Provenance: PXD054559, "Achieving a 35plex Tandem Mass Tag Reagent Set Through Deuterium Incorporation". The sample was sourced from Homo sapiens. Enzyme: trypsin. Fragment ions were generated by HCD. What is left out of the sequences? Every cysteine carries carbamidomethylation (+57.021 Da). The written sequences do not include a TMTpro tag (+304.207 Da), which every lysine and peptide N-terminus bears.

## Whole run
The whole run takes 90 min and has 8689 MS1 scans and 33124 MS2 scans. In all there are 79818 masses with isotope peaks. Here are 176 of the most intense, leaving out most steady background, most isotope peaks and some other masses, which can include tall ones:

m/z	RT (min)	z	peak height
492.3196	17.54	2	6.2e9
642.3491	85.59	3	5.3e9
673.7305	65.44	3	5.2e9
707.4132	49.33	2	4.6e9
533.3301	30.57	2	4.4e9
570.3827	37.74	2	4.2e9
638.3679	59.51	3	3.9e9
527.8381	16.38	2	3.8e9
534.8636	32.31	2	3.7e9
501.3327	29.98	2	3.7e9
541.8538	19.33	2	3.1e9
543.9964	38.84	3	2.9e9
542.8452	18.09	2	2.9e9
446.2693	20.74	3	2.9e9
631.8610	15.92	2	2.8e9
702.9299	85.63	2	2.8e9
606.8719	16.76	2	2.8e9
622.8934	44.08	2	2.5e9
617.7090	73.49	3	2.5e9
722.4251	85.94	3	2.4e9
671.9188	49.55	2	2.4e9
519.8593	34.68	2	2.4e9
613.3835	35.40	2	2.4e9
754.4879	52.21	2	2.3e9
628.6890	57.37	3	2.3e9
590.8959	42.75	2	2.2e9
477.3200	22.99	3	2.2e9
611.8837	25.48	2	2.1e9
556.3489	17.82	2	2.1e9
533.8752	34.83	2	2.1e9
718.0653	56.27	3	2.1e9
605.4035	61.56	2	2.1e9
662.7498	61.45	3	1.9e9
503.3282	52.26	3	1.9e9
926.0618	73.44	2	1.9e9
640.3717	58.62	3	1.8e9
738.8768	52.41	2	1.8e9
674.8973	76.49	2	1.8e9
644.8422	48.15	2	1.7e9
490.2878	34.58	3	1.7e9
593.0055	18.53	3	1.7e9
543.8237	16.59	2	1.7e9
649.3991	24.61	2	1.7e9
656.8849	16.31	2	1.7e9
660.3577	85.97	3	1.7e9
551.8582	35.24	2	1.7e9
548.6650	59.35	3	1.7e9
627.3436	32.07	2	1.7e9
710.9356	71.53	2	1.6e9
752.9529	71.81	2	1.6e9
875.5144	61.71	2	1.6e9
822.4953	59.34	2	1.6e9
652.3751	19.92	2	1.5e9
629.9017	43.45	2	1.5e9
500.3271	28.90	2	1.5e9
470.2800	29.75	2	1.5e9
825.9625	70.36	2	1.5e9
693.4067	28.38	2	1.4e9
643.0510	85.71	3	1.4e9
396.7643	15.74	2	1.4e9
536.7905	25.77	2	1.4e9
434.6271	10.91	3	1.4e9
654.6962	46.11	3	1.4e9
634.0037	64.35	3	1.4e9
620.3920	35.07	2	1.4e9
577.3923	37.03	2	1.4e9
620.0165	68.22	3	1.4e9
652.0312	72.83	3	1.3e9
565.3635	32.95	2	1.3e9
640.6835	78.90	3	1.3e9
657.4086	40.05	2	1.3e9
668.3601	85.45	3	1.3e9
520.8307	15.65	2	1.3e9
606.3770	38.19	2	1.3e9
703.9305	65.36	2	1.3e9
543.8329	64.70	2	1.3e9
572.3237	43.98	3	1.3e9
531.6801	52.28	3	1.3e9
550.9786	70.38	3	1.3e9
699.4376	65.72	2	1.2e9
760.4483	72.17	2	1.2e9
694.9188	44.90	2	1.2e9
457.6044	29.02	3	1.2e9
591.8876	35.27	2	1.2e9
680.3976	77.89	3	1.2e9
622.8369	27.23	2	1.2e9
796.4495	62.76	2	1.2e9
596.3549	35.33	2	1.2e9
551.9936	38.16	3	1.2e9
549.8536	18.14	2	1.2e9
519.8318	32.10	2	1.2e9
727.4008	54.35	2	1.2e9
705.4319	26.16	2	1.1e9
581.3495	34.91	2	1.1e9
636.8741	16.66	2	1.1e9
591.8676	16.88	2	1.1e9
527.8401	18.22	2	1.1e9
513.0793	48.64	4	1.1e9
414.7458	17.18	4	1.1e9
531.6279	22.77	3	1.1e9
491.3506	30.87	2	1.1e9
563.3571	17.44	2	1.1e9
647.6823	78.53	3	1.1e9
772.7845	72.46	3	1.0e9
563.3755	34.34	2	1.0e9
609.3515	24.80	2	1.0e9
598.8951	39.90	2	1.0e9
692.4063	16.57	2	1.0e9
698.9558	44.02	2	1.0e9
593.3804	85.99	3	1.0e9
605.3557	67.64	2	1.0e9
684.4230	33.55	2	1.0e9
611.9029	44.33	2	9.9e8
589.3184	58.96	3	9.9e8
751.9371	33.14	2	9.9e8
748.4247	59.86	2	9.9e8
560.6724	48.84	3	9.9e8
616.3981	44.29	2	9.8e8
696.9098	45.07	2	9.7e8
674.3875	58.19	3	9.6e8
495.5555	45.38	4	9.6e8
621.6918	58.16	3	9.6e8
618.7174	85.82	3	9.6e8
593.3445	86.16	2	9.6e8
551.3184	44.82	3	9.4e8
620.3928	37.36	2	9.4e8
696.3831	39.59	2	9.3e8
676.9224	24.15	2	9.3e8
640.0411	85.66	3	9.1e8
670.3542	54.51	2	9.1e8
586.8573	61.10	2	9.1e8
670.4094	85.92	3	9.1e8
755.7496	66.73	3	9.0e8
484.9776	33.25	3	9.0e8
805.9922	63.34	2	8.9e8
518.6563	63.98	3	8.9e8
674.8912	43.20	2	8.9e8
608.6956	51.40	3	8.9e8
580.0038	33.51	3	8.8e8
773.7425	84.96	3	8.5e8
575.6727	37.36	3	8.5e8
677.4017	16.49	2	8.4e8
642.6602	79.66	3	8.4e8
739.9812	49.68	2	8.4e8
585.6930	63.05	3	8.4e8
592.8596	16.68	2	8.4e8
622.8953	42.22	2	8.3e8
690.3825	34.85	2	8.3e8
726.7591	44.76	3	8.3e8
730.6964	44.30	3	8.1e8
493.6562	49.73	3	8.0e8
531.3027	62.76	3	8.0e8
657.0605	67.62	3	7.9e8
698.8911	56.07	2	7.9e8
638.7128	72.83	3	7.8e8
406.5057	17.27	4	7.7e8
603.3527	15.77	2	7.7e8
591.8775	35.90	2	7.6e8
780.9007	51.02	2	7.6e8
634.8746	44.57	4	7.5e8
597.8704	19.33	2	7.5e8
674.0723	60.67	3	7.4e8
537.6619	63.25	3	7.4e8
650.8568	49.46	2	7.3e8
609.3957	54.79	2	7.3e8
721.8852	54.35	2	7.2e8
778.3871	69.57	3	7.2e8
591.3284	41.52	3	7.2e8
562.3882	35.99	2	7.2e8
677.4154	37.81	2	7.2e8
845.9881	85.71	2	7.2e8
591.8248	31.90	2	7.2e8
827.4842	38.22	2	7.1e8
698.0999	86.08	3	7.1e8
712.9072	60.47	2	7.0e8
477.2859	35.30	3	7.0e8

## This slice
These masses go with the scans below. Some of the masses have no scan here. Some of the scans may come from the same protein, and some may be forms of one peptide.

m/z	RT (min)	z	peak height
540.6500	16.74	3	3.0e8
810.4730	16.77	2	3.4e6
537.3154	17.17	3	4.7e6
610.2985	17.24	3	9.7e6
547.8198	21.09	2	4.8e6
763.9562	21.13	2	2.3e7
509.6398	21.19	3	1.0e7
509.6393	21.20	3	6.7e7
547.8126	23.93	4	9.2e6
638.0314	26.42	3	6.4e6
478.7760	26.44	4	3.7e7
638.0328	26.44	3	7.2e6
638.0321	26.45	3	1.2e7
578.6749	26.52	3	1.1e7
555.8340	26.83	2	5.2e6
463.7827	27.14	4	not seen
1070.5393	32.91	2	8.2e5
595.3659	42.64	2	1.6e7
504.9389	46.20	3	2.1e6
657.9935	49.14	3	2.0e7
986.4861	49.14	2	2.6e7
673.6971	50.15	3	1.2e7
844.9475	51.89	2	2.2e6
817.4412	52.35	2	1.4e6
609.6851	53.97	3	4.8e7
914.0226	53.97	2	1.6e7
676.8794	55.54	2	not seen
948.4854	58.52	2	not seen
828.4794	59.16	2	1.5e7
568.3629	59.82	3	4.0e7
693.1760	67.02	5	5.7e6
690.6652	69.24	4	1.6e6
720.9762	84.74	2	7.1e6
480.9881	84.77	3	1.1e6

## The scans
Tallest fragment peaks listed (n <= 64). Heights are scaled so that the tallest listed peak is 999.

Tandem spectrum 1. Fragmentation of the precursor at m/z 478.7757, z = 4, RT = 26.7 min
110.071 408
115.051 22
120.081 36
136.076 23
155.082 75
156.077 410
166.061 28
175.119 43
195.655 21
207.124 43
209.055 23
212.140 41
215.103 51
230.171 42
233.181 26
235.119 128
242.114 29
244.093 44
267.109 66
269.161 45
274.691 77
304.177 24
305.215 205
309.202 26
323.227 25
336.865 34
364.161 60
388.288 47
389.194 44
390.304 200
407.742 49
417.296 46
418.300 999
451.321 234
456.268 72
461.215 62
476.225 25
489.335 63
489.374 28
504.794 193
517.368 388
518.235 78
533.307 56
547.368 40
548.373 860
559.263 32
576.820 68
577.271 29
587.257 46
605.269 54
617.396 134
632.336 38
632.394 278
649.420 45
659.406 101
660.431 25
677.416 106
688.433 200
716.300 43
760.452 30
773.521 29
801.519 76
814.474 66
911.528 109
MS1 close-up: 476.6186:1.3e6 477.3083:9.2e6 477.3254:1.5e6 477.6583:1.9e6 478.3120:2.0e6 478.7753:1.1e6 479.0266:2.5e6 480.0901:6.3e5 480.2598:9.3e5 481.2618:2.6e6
Proposed peptides:
1. LVDQSGPPHEPK (almost certain)
From: Double-stranded RNA-specific adenosine deaminase (ADAR, P55265)
Identified fragments:
* 418.300 = b1
* 548.373 = y2
* 110.071 = imm(H)
* 517.368 = b2
* 632.394 = b3
* 451.321 = y1
* 305.215 = tag ion
* 390.304 = a1
* 504.794 = y6^2
* 235.119 = int PH
* 911.528 = y5
* 677.416 = y3
* 659.406 = y3-18
* 274.691 = y2^2
* 155.082 = int GP
* 456.268 = y5^2
* 576.820 = y8^2
* 267.109 = int HE
* 814.474 = y4
* 461.215 = int PPHE
* 364.161 = int PHE
* 533.307 = y7^2
* 215.103 = int VD
* 407.742 = y4^2
* 389.194 = int GPPH
* 244.093 = int DQ
* 207.124 = int PH-28
* 632.336 = y9-17^2
* 336.865 = y6^3
* 760.452 = b4
* 242.114 = int SGP
* 489.374 = a2

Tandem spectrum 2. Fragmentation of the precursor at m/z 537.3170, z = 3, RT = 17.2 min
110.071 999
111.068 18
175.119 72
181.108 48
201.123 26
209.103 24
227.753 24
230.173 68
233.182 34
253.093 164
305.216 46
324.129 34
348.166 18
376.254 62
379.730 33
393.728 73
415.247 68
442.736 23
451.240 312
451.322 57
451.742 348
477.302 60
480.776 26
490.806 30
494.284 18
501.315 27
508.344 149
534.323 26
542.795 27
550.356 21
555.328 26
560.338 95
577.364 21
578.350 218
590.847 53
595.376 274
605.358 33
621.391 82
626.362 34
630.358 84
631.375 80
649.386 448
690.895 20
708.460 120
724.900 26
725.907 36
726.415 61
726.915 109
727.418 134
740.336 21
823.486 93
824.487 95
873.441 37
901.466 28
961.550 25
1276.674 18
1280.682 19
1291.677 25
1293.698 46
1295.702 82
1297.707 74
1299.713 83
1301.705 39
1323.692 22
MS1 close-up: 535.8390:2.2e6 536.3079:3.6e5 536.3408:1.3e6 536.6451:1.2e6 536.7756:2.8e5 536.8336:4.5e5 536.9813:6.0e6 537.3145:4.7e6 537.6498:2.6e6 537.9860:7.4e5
Proposed peptides:
1. ATTAHDLSGK with an M+1 precursor (highly likely)
From: Double-stranded RNA-specific adenosine deaminase (ADAR, P55265)
Identified fragments:
* 110.071 = imm(H)
* 649.386 = b4
* 451.742 = b6^2 13C
* 451.240 = b6^2
* 595.376 = y3
* 578.350 = b3
* 253.093 = int HD
* 508.344 = y2
* 708.460 = y4
* 560.338 = b3-18
* 824.487 = y5 13C
* 823.486 = y5
* 621.391 = a4
* 631.375 = b4-18
* 393.728 = b5^2
* 376.254 = b1
* 477.302 = b2
* 451.322 = y1
* 181.108 = int AH-28
* 305.216 = tag ion
* 324.129 = int AHD
* 901.466 = b6
* 201.123 = int LS
* 480.776 = y6^2
* 209.103 = int AH
* 550.356 = a3
* 577.364 = y3-18

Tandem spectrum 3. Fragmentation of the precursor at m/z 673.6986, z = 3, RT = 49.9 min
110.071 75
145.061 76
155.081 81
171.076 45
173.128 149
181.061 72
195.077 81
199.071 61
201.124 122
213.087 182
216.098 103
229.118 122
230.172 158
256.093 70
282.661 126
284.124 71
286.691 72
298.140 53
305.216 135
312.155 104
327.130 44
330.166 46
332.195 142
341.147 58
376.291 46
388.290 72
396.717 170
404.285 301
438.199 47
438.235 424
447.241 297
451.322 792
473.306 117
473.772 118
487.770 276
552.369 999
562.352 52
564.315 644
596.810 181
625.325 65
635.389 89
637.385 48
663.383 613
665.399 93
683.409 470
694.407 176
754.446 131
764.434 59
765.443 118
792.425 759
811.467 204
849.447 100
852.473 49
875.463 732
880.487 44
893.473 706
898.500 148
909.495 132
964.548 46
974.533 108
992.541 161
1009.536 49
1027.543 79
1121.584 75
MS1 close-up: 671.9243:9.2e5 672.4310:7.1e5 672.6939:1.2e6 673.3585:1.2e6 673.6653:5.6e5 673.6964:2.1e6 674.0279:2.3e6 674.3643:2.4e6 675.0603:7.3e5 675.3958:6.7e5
Proposed peptides:
1. VCVETVESGAMTK (almost certain)
From: Isocitrate dehydrogenase [NADP], mitochondrial (IDH2, P48735)
Identified fragments:
* 552.369 = y2
* 451.322 = y1
* 792.425 = b4
* 875.463 = b5-18
* 893.473 = b5
* 564.315 = b2
* 663.383 = b3
* 683.409 = y3
* 404.285 = b1
* 811.467 = y5
* 992.541 = b6
* 173.128 = int TV-28
* 898.500 = y6
* 305.216 = tag ion
* 754.446 = y4
* 229.118 = int VE
* 201.124 = int TV
* 974.533 = b6-18
* 312.155 = int VET-18
* 216.098 = int SGA
* 665.399 = y3-18
* 635.389 = a3
* 1027.543 = y7
* 145.061 = int SG
* 1121.584 = b7
* 764.434 = a4
* 1009.536 = y7-18
* 376.291 = a1
* 330.166 = int VET
* 964.548 = a6
* 880.487 = y6-18

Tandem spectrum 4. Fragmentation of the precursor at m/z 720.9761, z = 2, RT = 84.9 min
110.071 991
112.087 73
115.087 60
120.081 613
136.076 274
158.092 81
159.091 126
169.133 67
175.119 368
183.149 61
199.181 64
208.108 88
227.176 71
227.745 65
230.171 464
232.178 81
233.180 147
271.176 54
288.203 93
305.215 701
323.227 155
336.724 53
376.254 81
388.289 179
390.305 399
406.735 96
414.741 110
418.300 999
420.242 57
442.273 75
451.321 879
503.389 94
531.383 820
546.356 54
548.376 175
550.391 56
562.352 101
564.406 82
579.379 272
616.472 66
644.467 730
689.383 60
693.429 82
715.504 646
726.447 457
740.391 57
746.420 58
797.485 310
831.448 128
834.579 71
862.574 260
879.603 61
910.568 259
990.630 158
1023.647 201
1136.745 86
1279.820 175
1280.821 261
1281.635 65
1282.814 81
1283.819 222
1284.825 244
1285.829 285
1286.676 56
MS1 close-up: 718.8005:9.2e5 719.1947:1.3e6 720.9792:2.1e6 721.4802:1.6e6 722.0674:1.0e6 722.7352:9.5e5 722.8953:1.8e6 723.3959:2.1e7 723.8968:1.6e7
Proposed peptides:
1. LLLAFQK (almost certain)
From: Chromobox protein homolog 2 (CBX2, Q14781)
Identified fragments:
* 418.300 = b1
* 451.321 = y1
* 531.383 = b2
* 644.467 = b3
* 305.215 = tag ion
* 715.504 = b4
* 120.081 = imm(F)
* 726.447 = y3
* 390.305 = a1
* 797.485 = y4
* 579.379 = y2
* 862.574 = b5
* 910.568 = y5
* 1023.647 = y6
* 990.630 = b6
* 562.352 = y2-17
* 503.389 = a2
* 227.176 = int LL
* 834.579 = a5
* 616.472 = a3
* 199.181 = int LL-28

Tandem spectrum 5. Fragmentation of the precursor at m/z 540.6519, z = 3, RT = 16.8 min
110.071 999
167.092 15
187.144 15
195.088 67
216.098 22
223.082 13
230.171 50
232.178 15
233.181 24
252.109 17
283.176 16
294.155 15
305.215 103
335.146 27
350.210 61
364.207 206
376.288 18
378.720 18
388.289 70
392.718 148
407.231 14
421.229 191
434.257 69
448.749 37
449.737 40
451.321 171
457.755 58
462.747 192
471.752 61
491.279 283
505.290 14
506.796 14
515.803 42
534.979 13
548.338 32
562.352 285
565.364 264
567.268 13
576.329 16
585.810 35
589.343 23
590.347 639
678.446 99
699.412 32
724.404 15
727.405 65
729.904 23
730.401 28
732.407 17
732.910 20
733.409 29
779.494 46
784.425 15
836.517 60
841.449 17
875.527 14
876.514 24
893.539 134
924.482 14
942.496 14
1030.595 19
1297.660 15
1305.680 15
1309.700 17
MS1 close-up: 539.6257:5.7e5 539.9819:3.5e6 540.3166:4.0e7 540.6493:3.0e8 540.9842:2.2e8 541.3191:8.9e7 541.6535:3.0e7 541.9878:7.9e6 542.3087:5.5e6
Proposed peptides:
1. EGVHGGTLNK (almost certain)
From: a variant or close relative of Profilin-2 (PFN2, P35080)
Identified fragments:
* 110.071 = imm(H)
* 590.347 = b3
* 562.352 = a3
* 491.279 = b2
* 565.364 = y2
* 364.207 = b4^2
* 462.747 = b7-18^2
* 421.229 = b6^2
* 451.321 = y1
* 392.718 = b5^2
* 893.539 = y6
* 305.215 = tag ion
* 678.446 = y3
* 434.257 = b1
* 195.088 = int HG
* 727.405 = b4
* 471.752 = b7^2
* 836.517 = y5
* 779.494 = y4
* 515.803 = y7^2
* 548.338 = y2-17
* 699.412 = a4
* 876.514 = y6-17
* 216.098 = int GGT
* 1030.595 = y7
* 841.449 = b6
* 252.109 = int HGG
* 784.425 = b5
* 294.155 = int GVH
* 167.092 = int HG-28
* 924.482 = b7-18
* 506.796 = y7-18^2
* 875.527 = y6-18
* 942.496 = b7
* 534.979 = parent-17^3

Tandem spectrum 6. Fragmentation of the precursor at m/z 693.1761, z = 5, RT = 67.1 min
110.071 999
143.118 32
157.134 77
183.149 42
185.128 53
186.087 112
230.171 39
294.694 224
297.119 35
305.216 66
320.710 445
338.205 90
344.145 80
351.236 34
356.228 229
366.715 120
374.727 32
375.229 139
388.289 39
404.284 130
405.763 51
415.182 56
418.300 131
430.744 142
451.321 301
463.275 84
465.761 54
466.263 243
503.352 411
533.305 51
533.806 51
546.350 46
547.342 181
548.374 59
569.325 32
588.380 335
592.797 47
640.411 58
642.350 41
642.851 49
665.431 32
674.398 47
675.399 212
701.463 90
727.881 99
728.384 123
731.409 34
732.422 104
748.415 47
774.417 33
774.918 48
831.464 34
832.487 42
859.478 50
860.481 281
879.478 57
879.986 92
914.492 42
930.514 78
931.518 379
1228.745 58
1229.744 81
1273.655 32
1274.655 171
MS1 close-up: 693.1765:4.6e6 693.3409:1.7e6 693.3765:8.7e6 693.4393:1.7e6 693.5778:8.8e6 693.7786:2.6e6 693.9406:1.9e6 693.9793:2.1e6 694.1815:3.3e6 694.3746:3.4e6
Proposed peptides:
1. VVHAVDGTAENGIHPLSSSEVDELIHK (almost certain)
From: Paralemmin-1 (PALM, O75781)
Identified fragments:
* 110.071 = imm(H)
* 320.710 = b3^2
* 503.352 = b2
* 588.380 = y2
* 451.321 = y1
* 356.228 = b4^2
* 294.694 = y2^2
* 404.284 = b1
* 728.384 = b12^2 13C
* 727.881 = b12^2
* 879.986 = y13^2 13C
* 701.463 = y3
* 463.275 = b6^2
* 344.145 = int EVD
* 305.216 = tag ion
* 640.411 = b3
* 879.478 = y13^2
* 533.806 = b8-18^2 13C
* 405.763 = b5^2
* 533.305 = b8-18^2
* 642.851 = b10^2 13C
* 774.918 = y11^2 13C
* 642.350 = b10^2
* 351.236 = y3^2
* 774.417 = y11^2

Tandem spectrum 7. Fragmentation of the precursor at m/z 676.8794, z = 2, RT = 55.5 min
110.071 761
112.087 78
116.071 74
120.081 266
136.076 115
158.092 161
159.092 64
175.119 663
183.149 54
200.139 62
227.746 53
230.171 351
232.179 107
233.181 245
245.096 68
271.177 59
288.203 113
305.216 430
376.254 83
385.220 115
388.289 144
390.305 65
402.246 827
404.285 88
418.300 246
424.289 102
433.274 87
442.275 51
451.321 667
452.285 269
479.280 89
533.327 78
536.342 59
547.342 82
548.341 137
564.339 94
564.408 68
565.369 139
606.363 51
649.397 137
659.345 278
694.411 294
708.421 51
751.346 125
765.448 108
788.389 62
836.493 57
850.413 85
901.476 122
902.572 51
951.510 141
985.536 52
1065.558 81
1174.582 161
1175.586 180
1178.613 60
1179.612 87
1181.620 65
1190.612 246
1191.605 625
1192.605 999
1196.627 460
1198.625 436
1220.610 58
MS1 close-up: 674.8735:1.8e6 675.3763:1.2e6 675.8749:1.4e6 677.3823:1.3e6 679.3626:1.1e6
Proposed peptides:
1. FLEAADNLR (almost certain)
From: Multifunctional methyltransferase subunit TRM112-like protein (TRMT112, Q9UI30)
Identified fragments:
* 402.246 = y3
* 175.119 = y1
* 305.216 = tag ion
* 694.411 = b3
* 659.345 = y6
* 452.285 = b1
* 120.081 = imm(F)
* 158.092 = y1-17
* 951.510 = b6
* 565.369 = b2
* 901.476 = y8
* 385.220 = y3-17
* 288.203 = y2
* 765.448 = b4
* 424.289 = a1
* 1065.558 = b7
* 112.087 = imm(R-17)
* 788.389 = y7
* 271.177 = y2-17
* 836.493 = b5

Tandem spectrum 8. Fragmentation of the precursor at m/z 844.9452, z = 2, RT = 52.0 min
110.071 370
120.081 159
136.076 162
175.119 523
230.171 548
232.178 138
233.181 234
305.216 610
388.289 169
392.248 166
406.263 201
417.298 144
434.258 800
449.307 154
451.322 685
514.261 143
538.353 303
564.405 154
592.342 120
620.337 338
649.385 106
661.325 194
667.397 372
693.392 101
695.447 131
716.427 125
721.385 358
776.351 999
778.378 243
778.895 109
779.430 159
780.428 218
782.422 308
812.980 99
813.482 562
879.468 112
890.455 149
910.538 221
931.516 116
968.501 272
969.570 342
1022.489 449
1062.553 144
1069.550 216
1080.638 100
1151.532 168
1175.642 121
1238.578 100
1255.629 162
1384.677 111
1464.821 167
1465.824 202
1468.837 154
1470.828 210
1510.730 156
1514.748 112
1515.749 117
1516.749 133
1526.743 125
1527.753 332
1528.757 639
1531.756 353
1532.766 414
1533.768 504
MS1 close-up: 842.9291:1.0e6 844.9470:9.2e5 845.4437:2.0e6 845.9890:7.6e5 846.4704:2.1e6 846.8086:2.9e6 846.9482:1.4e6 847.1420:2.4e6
Proposed peptides:
1. EWTWDESK (almost certain)
From: Carboxyl-terminal PDZ ligand of neuronal nitric oxide synthase protein (NOS1AP, O75052)
Identified fragments:
* 434.258 = b1
* 451.322 = y1
* 305.216 = tag ion
* 1022.489 = b5
* 667.397 = y3
* 721.385 = b3
* 620.337 = b2
* 782.422 = y4
* 538.353 = y2
* 968.501 = y5
* 1069.550 = y6
* 406.263 = a1
* 1151.532 = b6
* 1255.629 = y7
* 592.342 = a2
* 649.385 = y3-18
* 693.392 = a3

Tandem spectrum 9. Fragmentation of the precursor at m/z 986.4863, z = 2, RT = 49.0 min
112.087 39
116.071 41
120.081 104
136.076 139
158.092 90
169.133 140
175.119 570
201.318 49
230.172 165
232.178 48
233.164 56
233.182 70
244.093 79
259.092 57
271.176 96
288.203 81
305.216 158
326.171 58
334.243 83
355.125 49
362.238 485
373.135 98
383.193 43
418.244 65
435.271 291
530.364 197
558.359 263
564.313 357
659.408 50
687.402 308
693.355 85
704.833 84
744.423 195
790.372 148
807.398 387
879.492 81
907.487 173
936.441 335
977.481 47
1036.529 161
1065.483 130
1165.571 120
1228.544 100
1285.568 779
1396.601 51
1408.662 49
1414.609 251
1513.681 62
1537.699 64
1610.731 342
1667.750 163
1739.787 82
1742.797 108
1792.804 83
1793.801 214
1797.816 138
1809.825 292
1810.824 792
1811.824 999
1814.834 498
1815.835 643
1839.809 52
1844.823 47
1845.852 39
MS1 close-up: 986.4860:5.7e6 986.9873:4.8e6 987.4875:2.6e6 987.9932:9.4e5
Proposed peptides:
1. GPVEGYEENEEFLR (almost certain)
From: Multifunctional methyltransferase subunit TRM112-like protein (TRMT112, Q9UI30)
Identified fragments:
* 1285.568 = y10
* 175.119 = y1
* 362.238 = b1
* 807.398 = y6
* 564.313 = y4
* 1610.731 = y13
* 936.441 = y7
* 687.402 = b4
* 435.271 = y3
* 558.359 = b3
* 1414.609 = y11
* 530.364 = a3
* 744.423 = b5
* 907.487 = b6
* 1667.750 = b12-17
* 1036.529 = b7
* 305.216 = tag ion
* 790.372 = y6-17
* 136.076 = imm(Y)
* 1065.483 = y8
* 1165.571 = b8
* 120.081 = imm(F)
* 1228.544 = y9
* 373.135 = int EEN
* 271.176 = y2-17
* 158.092 = y1-17
* 693.355 = y5
* 334.243 = a1
* 288.203 = y2
* 879.492 = a6
* 244.093 = int EN
* 418.244 = y3-17
* 1537.699 = b11
* 1513.681 = y12
* 326.171 = int PVE
* 259.092 = int EE
* 1396.601 = y11-18
* 659.408 = a4
* 355.125 = int EEN-18
* 1408.662 = b10
* 977.481 = parent-18^2
* 383.193 = int PVEG
* 112.087 = imm(R-17)

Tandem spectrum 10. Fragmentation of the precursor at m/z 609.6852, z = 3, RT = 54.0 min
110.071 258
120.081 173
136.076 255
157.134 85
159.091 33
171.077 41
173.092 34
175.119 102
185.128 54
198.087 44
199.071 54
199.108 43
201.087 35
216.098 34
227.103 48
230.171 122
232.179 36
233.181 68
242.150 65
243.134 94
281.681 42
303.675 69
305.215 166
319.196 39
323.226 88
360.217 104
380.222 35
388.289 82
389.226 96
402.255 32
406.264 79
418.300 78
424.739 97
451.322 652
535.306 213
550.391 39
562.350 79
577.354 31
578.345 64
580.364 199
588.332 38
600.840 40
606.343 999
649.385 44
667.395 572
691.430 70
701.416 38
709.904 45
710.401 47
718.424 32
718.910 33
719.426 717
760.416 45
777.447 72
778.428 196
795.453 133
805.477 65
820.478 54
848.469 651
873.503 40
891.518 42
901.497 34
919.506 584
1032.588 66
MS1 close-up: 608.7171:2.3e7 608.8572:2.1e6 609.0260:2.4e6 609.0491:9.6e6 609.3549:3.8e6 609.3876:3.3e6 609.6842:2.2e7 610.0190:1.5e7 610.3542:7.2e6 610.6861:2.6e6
Proposed peptides:
1. TEALEALQSEK (almost certain)
From: Golgin subfamily A member 5 (GOLGA5, Q8TBA6)
Identified fragments:
* 606.343 = b3
* 719.426 = b4
* 451.322 = y1
* 848.469 = b5
* 919.506 = b6
* 667.395 = y3
* 535.306 = b2
* 580.364 = y2
* 778.428 = y4-17
* 305.215 = tag ion
* 795.453 = y4
* 389.226 = y4-18^2
* 243.134 = int LE
* 157.134 = int AL-28
* 562.350 = y2-18
* 406.264 = b1
* 777.447 = y4-18
* 691.430 = a4
* 1032.588 = b7
* 242.150 = int LQ
* 578.345 = a3
* 820.478 = a5
* 185.128 = int AL
* 649.385 = y3-18
* 198.087 = int QS-18
* 891.518 = y5-17
* 281.681 = y2-18^2
* 588.332 = b3-18
* 701.416 = b4-18
* 201.087 = int EA
* 173.092 = int EA-28
* 216.098 = int QS
* 901.497 = b6-18

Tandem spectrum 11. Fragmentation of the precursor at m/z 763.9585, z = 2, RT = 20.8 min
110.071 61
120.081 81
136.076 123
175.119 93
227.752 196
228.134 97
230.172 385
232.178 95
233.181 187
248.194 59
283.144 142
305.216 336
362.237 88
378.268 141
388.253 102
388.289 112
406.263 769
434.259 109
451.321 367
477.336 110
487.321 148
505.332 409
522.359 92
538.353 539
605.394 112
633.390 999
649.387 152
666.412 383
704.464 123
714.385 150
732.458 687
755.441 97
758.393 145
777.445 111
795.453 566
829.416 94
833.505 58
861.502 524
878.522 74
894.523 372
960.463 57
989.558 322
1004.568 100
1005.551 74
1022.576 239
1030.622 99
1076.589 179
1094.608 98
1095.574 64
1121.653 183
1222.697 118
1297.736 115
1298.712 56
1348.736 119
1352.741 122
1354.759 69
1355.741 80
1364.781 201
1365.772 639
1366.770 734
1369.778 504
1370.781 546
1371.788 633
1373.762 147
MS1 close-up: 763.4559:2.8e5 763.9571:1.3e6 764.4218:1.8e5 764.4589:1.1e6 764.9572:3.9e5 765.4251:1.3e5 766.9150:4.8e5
Proposed peptides:
1. TVQVEQSK (almost certain)
From: Septin-7 (SEPTIN7, Q16181)
Identified fragments:
* 633.390 = b3
* 406.263 = b1
* 732.458 = b4
* 795.453 = y4
* 538.353 = y2
* 861.502 = b5
* 505.332 = b2
* 666.412 = y3
* 894.523 = y5
* 451.321 = y1
* 305.216 = tag ion
* 989.558 = b6
* 1022.576 = y6
* 1121.653 = y7
* 1076.589 = b7
* 649.387 = y3-17
* 487.321 = b2-18
* 378.268 = a1
* 704.464 = a4
* 605.394 = a3
* 777.445 = y4-18
* 477.336 = a2
* 1004.568 = y6-18
* 228.134 = int VQ
* 755.441 = parent-17^2
* 1005.551 = y6-17
* 833.505 = a5

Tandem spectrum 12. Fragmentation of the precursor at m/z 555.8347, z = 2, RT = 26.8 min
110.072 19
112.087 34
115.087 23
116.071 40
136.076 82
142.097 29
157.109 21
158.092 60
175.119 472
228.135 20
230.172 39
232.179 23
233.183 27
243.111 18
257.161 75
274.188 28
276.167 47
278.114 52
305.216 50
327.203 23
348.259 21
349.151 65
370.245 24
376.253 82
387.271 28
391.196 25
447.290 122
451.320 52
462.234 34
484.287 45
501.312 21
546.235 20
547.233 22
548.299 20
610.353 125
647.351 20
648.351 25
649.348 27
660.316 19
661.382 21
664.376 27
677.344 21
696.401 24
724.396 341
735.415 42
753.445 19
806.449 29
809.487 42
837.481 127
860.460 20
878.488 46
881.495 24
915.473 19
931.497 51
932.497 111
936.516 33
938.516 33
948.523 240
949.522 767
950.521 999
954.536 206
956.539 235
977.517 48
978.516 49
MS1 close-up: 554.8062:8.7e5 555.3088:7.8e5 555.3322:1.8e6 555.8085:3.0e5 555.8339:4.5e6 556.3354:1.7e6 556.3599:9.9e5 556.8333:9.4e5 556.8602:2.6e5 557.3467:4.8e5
Proposed peptides:
1. AAYNLVR (almost certain)
From: Coactosin-like protein (COTL1, Q14019)
Identified fragments:
* 175.119 = y1
* 724.396 = b4
* 837.481 = b5
* 610.353 = b3
* 447.290 = b2
* 136.076 = imm(Y)
* 376.253 = b1
* 257.161 = y2-17
* 349.151 = int AYN
* 158.092 = y1-17
* 305.216 = tag ion
* 484.287 = y4-17
* 735.415 = y6
* 809.487 = a5
* 112.087 = imm(R-17)
* 462.234 = int AYNL
* 274.188 = y2
* 387.271 = y3
* 664.376 = y5
* 391.196 = int YNL
* 696.401 = a4
* 370.245 = y3-17
* 327.203 = int NLV
* 501.312 = y4
* 348.259 = a1
* 157.109 = y1-18
* 647.351 = y5-17

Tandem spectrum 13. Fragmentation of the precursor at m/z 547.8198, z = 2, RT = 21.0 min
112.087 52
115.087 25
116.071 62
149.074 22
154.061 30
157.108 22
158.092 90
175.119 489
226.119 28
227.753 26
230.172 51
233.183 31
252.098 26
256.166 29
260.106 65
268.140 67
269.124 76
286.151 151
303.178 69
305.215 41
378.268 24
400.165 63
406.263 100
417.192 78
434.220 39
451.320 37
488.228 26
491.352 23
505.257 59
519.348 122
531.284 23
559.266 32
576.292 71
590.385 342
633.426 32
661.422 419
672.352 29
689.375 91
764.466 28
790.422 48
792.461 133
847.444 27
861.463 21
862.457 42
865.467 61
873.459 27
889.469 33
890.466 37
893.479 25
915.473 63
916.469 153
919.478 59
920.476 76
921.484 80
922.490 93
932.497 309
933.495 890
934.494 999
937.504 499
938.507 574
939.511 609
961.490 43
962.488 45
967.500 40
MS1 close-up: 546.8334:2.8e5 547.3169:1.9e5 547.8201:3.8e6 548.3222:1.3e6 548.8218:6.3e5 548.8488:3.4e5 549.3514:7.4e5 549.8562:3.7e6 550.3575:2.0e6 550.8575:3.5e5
Proposed peptides:
1. TLAAMQR (almost certain)
From: Integrator complex subunit 2 (INTS2, Q9H0H0)
Identified fragments:
* 175.119 = y1
* 661.422 = b4
* 590.385 = b3
* 286.151 = y2-17
* 792.461 = b5
* 519.348 = b2
* 406.263 = b1
* 689.375 = y6
* 158.092 = y1-17
* 417.192 = y3-17
* 576.292 = y5
* 303.178 = y2
* 505.257 = y4
* 112.087 = imm(R-17)
* 305.215 = tag ion
* 434.220 = y3
* 633.426 = a4
* 559.266 = y5-17
* 672.352 = y6-17
* 256.166 = int LAA
* 764.466 = a5
* 488.228 = y4-17
* 378.268 = a1
* 491.352 = a2
* 157.108 = y1-18

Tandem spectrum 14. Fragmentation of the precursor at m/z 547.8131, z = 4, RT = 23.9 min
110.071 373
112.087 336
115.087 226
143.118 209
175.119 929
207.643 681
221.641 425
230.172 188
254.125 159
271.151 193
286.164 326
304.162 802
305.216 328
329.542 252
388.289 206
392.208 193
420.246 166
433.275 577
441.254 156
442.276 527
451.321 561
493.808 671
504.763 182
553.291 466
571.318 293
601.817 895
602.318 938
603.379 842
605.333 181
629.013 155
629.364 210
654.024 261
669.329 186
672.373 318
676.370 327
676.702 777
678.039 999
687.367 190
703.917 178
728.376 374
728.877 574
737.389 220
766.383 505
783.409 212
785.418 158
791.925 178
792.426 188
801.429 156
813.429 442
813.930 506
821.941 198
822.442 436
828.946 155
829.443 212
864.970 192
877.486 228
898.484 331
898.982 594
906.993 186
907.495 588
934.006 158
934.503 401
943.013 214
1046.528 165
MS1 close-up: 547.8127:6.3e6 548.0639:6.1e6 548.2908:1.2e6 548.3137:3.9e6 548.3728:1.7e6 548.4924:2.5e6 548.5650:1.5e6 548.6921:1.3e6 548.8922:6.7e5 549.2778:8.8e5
Proposed peptides:
1. AGLGLGGRPPPQPPREER (almost certain)
From: Uncharacterized protein C1orf122 (C1orf122, Q6ZSJ8)
Identified fragments:
* 602.318 = y10^2 13C
* 175.119 = y1
* 601.817 = y10^2
* 603.379 = b4
* 304.162 = y2
* 493.808 = b8^2
* 898.982 = y17-17^2 13C
* 433.275 = b2
* 728.877 = y13-17^2 13C
* 813.930 = y15-17^2 13C
* 766.383 = y6-17
* 553.291 = y9^2
* 813.429 = y15-17^2
* 728.376 = y13-17^2
* 112.087 = imm(R-17)
* 898.484 = y17-17^2
* 305.216 = tag ion
* 783.409 = y6
* 821.941 = y15^2
* 271.151 = int GGR
* 392.208 = y6^2
* 669.329 = y5-17
* 906.993 = y17^2
* 504.763 = y8^2

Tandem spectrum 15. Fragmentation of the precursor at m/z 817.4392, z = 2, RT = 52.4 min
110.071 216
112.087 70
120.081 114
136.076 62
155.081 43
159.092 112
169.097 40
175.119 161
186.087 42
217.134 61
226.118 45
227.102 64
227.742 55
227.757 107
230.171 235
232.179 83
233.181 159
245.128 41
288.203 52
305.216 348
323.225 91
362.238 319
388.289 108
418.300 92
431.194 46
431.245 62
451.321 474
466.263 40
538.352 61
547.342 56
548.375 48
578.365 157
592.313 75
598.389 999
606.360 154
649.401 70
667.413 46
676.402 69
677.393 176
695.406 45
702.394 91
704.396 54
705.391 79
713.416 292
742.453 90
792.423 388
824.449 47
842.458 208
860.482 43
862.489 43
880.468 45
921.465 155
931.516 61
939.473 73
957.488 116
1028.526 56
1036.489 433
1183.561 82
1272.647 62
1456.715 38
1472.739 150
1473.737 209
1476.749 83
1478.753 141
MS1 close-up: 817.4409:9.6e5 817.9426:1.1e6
Proposed peptides:
1. GPFADEN[+0.9840]FK (almost certain)
From: Peptidyl-prolyl cis-trans isomerase H (PPIH, O43447)
Identified fragments:
* 598.389 = y2
* 451.321 = y1
* 1036.489 = b7
* 792.423 = b5
* 305.216 = tag ion
* 362.238 = b1
* 713.416 = y3
* 842.458 = y4
* 677.393 = b4
* 578.365 = a3
* 921.465 = b6
* 606.360 = b3
* 957.488 = y5
* 120.081 = imm(F)
* 1183.561 = b8
* 939.473 = y5-18
* 649.401 = a4
* 1272.647 = y8
* 217.134 = int PF-28
* 1028.526 = y6
* 824.449 = y4-18
* 431.194 = int PFAD
* 695.406 = y3-18
* 245.128 = int PF

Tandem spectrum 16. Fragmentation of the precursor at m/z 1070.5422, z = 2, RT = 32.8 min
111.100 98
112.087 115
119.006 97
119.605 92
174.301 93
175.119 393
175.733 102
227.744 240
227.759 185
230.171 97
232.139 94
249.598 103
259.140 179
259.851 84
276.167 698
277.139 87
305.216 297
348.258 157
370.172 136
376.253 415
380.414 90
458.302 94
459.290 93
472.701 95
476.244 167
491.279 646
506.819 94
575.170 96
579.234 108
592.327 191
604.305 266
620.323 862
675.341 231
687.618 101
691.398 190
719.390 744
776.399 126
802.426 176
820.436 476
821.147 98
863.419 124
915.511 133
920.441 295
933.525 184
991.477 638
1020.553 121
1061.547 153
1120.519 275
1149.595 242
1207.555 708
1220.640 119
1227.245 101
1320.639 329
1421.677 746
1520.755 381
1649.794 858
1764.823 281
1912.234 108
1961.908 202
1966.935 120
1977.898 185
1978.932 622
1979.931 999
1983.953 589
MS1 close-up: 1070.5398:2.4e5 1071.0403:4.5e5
Proposed peptides:
1. ADEVTLSEAGSTAGAAETR (almost certain)
From: Paralemmin-1 (PALM, O75781)
Identified fragments:
* 620.323 = b3
* 1649.794 = y17
* 1421.677 = y15
* 719.390 = b4
* 1207.555 = y13
* 276.167 = y2
* 491.279 = b2
* 991.477 = y11
* 820.436 = b5
* 376.253 = b1
* 175.119 = y1
* 1520.755 = y16
* 1320.639 = y14
* 305.216 = tag ion
* 920.441 = y10
* 1764.823 = y18
* 1120.519 = y12
* 604.305 = y6
* 1149.595 = b8
* 675.341 = y7
* 592.327 = a3
* 691.398 = a4
* 933.525 = b6
* 259.140 = y2-17
* 802.426 = b5-18
* 476.244 = y4
* 348.258 = a1
* 915.511 = b6-18
* 776.399 = y8
* 863.419 = y9
* 1020.553 = b7
* 1220.640 = b9
* 112.087 = imm(R-17)

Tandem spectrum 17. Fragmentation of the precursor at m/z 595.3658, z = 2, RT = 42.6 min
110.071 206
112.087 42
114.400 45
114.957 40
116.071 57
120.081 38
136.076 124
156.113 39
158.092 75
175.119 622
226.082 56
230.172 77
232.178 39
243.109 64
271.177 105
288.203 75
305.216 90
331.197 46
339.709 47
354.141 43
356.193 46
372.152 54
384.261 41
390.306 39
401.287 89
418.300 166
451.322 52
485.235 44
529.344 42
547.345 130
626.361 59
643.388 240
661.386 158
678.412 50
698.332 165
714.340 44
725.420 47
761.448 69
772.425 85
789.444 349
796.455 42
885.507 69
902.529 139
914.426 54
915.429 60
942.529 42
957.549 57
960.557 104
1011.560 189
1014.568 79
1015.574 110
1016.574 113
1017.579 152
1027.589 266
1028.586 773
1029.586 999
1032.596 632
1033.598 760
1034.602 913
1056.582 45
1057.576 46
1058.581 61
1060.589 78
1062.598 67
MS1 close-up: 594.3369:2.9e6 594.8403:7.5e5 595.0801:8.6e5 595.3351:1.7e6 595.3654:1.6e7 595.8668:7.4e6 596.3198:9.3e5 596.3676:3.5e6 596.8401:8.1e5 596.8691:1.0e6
Proposed peptides:
1. LENQLLR (almost certain)
From: Golgin subfamily A member 5 (GOLGA5, Q8TBA6) (or a close relative)
Identified fragments:
* 175.119 = y1
* 789.444 = b4
* 643.388 = y5
* 418.300 = b1
* 661.386 = b3
* 902.529 = b5
* 547.345 = b2
* 271.177 = y2-17
* 305.216 = tag ion
* 401.287 = y3
* 772.425 = y6
* 158.092 = y1-17
* 288.203 = y2
* 885.507 = b5-17
* 761.448 = a4
* 626.361 = y5-17
* 372.152 = int ENQ
* 356.193 = int NQL
* 485.235 = int ENQL
* 354.141 = int ENQ-18
* 112.087 = imm(R-17)
* 529.344 = y4
* 384.261 = y3-17
* 390.306 = a1

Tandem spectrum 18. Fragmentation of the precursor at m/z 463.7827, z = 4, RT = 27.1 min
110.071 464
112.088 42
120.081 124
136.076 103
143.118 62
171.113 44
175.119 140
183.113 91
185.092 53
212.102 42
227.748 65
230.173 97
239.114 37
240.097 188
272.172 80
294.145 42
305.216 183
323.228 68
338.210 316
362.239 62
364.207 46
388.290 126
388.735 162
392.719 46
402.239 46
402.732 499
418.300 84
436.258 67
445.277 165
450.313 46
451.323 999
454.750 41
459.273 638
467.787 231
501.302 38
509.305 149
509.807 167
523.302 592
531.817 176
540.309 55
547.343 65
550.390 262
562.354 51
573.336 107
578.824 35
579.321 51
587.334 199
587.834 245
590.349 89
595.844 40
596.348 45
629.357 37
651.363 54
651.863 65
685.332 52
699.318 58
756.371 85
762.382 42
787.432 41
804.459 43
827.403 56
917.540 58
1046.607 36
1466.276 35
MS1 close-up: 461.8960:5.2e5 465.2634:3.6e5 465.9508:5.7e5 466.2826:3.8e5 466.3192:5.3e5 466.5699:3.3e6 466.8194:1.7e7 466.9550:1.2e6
Proposed peptides:
1. RVDELQQQVK with an M+1 precursor (almost certain)
From: Golgin subfamily A member 5 (GOLGA5, Q8TBA6)
Identified fragments:
* 451.323 = y1
* 459.273 = b5^2
* 523.302 = b6^2
* 402.732 = b4^2
* 338.210 = b3^2
* 550.390 = y2
* 587.834 = b7^2 13C
* 467.787 = y5^2
* 587.334 = b7^2
* 305.216 = tag ion
* 651.863 = b8^2 13C
* 917.540 = b5
* 651.363 = b8^2
* 579.321 = b7-17^2 13C
* 804.459 = b4
* 112.088 = imm(R-17)
* 787.432 = b4-17
* 578.824 = b7-17^2

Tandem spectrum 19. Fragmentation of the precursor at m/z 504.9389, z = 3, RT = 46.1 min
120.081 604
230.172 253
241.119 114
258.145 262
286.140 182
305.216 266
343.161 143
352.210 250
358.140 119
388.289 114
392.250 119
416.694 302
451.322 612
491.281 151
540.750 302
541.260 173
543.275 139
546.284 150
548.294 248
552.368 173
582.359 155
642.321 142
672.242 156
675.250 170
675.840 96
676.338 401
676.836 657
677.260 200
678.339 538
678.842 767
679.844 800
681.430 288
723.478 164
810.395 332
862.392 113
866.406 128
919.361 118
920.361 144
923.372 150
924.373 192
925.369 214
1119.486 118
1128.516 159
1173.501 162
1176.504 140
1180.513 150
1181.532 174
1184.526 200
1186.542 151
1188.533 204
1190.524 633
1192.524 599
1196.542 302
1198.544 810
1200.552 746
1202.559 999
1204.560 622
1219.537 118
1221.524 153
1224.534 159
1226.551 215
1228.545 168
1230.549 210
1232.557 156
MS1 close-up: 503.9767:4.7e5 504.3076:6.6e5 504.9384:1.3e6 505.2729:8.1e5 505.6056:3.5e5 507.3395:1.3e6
Proposed peptides:
1. GEGFDVMK and a sodium ion in place of a proton (+21.982 Da), position not fixed by the fragments (about even)
From: Developmentally-regulated GTP-binding protein 2 (DRG2, P55039), if the peptide is right
Identified fragments:
* 451.322 = y1
* 120.081 = imm(F)
* 681.430 = y3
* 305.216 = tag ion
* 548.294 = b3
* 582.359 = y2
* 491.281 = b2

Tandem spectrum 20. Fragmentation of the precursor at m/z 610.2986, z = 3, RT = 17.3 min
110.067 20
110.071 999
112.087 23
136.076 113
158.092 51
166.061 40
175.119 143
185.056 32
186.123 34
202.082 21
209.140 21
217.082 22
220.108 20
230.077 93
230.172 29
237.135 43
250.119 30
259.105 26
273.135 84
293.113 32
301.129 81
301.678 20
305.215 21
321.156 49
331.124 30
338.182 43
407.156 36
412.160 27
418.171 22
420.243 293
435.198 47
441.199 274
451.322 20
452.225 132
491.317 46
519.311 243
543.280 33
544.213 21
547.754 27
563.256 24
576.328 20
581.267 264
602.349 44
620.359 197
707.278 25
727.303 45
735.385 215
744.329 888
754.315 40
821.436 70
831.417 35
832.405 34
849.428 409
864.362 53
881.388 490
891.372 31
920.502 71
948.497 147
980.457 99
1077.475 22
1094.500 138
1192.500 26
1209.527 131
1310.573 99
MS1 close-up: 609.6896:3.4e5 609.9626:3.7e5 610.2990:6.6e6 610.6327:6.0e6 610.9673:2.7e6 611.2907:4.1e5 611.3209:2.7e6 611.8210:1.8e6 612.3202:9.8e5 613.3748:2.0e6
Proposed peptides:
1. DVTN[+0.9840]NVHYENYR (almost certain)
From: Septin-7 (SEPTIN7, Q16181)
Identified fragments:
* 110.071 = imm(H)
* 744.329 = y5
* 881.388 = y6
* 849.428 = b5
* 420.243 = b1
* 441.199 = y6^2
* 581.267 = y4
* 519.311 = b2
* 735.385 = b4
* 620.359 = b3
* 948.497 = b6
* 175.119 = y1
* 1094.500 = y8
* 452.225 = y3
* 1209.527 = y9
* 136.076 = imm(Y)
* 1310.573 = y10
* 980.457 = y7
* 230.077 = int N[+0.9840]N
* 273.135 = int HY-28
* 301.129 = int HY
* 920.502 = a6
* 821.436 = a5
* 864.362 = y6-17
* 158.092 = y1-17
* 321.156 = y2-17
* 435.198 = y3-17
* 491.317 = a2
* 727.303 = y5-17
* 602.349 = b3-18
* 338.182 = y2
* 237.135 = int VH
* 407.156 = int YEN
* 831.417 = b5-18
* 832.405 = b5-17
* 543.280 = b7^2
* 293.113 = int YE
* 331.124 = int TN[+0.9840]N
* 547.754 = y8^2
* 1192.500 = y9-17
* 563.256 = y4-18
* 112.087 = imm(R-17)
* 217.082 = int TN[+0.9840]
* 1077.475 = y8-17
* 305.215 = tag ion
* 209.140 = int VH-28
* 544.213 = int HYEN
* 202.082 = int N[+0.9840]N-28

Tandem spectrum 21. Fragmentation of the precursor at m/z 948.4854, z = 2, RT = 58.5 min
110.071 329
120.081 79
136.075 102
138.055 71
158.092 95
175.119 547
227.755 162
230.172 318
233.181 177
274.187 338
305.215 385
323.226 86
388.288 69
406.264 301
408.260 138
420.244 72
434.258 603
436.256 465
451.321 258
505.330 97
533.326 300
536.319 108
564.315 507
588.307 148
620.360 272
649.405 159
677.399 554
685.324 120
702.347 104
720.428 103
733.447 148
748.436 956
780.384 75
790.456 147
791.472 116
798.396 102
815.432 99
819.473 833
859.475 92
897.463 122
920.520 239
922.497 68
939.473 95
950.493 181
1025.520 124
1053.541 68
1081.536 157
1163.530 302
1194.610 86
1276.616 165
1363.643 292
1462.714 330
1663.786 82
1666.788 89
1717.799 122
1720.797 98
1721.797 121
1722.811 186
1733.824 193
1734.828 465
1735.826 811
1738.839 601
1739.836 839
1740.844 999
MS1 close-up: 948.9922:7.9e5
Proposed peptides:
1. EVSLGCMLNGQEVR (almost certain)
From: Beta-2-syntrophin (SNTB2, Q13425)
Identified fragments:
* 434.258 = b1
* 175.119 = y1
* 305.215 = tag ion
* 274.187 = y2
* 1462.714 = y13
* 1163.530 = y10
* 406.264 = a1
* 533.326 = b2
* 1363.643 = y12
* 620.360 = b3
* 950.493 = b6
* 1276.616 = y11
* 1081.536 = b7
* 588.307 = y5
* 733.447 = b4
* 790.456 = b5
* 685.324 = y6-17
* 702.347 = y6
* 815.432 = y7
* 505.330 = a2
* 158.092 = y1-17
* 939.473 = parent-18^2
* 1194.610 = b8
* 922.497 = a6
* 1053.541 = a7

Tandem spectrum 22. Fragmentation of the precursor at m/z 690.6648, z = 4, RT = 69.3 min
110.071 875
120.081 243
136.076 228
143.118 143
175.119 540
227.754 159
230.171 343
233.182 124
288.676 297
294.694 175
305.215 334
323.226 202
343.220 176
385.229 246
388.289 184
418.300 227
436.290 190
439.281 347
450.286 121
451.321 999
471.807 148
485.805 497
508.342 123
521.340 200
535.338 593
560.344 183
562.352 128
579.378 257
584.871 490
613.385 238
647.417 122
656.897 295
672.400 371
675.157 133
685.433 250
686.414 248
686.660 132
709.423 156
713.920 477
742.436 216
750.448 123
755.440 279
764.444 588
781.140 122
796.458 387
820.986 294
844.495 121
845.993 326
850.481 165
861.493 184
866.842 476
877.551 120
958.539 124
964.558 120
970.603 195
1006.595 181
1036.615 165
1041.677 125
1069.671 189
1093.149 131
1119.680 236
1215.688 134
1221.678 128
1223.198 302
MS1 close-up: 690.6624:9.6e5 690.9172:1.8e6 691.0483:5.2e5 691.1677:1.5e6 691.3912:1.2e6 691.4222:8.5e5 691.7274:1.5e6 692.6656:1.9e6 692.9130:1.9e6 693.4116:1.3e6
Proposed peptides:
1. DRLPLAVVGSNTIIEVNGKR (almost certain)
From: Septin-7 (SEPTIN7, Q16181)
Identified fragments:
* 535.338 = b7^2
* 764.444 = b12^2
* 175.119 = y1
* 485.805 = b6^2
* 584.871 = b8^2
* 713.920 = b11^2
* 796.458 = y12^2
* 672.400 = b3-17
* 439.281 = y5^2
* 305.215 = tag ion
* 845.993 = y13^2
* 288.676 = b2^2
* 656.897 = b10^2
* 820.986 = b13^2
* 755.440 = b12-18^2
* 686.414 = parent-17^4
* 385.229 = b4-17^2
* 613.385 = b9^2
* 1119.680 = y7
* 970.603 = b6
* 1069.671 = b7
* 560.344 = y7^2
* 1006.595 = y6
* 686.660 = parent-17^4 13C
* 1041.677 = a7
* 647.417 = y3-17
* 450.286 = b5^2
* 877.551 = y5

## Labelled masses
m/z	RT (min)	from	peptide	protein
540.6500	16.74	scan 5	EGVHGGTLNK	a variant or close relative of PFN2
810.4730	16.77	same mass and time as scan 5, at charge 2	EGVHGGTLNK	a variant or close relative of PFN2
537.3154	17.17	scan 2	ATTAHDLSGK with an M+1 precursor	ADAR
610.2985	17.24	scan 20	DVTN[+0.9840]NVHYENYR	SEPTIN7
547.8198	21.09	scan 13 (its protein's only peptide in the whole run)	TLAAMQR	INTS2 (rests on one peptide)
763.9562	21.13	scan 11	TVQVEQSK	SEPTIN7
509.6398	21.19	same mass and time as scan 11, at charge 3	TVQVEQSK	SEPTIN7
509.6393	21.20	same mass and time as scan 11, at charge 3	TVQVEQSK	SEPTIN7
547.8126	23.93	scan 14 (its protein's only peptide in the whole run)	AGLGLGGRPPPQPPREER	C1orf122 (rests on one peptide)
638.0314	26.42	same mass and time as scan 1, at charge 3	LVDQSGPPHEPK	ADAR
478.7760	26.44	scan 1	LVDQSGPPHEPK	ADAR
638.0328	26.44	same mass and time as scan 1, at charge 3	LVDQSGPPHEPK	ADAR
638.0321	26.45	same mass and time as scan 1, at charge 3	LVDQSGPPHEPK	ADAR
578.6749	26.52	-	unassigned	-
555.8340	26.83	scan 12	AAYNLVR	COTL1
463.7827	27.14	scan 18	RVDELQQQVK with an M+1 precursor	GOLGA5
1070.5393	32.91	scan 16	ADEVTLSEAGSTAGAAETR	PALM
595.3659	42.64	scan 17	LENQLLR	GOLGA5 (or a close relative)
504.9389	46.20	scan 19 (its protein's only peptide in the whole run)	GEGFDVMK with a sodium ion in place of a proton (+21.982 Da) (unlocalised) (only a guess)	DRG2, if the peptide is right (rests on one peptide)
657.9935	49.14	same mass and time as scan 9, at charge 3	GPVEGYEENEEFLR	TRMT112
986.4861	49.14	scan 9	GPVEGYEENEEFLR	TRMT112
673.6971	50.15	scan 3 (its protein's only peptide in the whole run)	VCVETVESGAMTK	IDH2 (rests on one peptide)
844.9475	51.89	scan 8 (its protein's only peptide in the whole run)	EWTWDESK	NOS1AP (rests on one peptide)
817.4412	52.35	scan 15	GPFADEN[+0.9840]FK	PPIH
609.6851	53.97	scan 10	TEALEALQSEK	GOLGA5
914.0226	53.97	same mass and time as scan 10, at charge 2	TEALEALQSEK	GOLGA5
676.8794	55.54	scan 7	FLEAADNLR	TRMT112
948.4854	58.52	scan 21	EVSLGCMLNGQEVR	SNTB2
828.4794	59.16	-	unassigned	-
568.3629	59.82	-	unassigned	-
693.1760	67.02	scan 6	VVHAVDGTAENGIHPLSSSEVDELIHK	PALM
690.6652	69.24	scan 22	DRLPLAVVGSNTIIEVNGKR	SEPTIN7
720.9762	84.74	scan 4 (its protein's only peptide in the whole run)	LLLAFQK	CBX2 (rests on one peptide)
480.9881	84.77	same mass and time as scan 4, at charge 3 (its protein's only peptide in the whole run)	LLLAFQK	CBX2 (rests on one peptide)

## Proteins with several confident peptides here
- Scans 1 and 2: 2 peptides of Double-stranded RNA-specific adenosine deaminase (ADAR, P55265). These scans cover residues 155-164 and 746-757 of its 1226 residues.
- Scans 6 and 16: 2 peptides of Paralemmin-1 (PALM, O75781). These scans cover residues 212-257 of its 387 residues.
- Scans 7 and 9: 2 peptides of Multifunctional methyltransferase subunit TRM112-like protein (TRMT112, Q9UI30). These scans cover residues 54-62 and 69-82 of its 125 residues.
- Scans 10, 17 and 18: 3 peptides of Golgin subfamily A member 5 (GOLGA5, Q8TBA6). These scans cover residues 229-235, 319-329 and 406-415 of its 731 residues. 1 of the peptides could also come from a close relative.
- Scans 11, 20 and 22: 3 peptides of Septin-7 (SEPTIN7, Q16181). These scans cover residues 90-97, 242-261 and 299-310 of its 437 residues.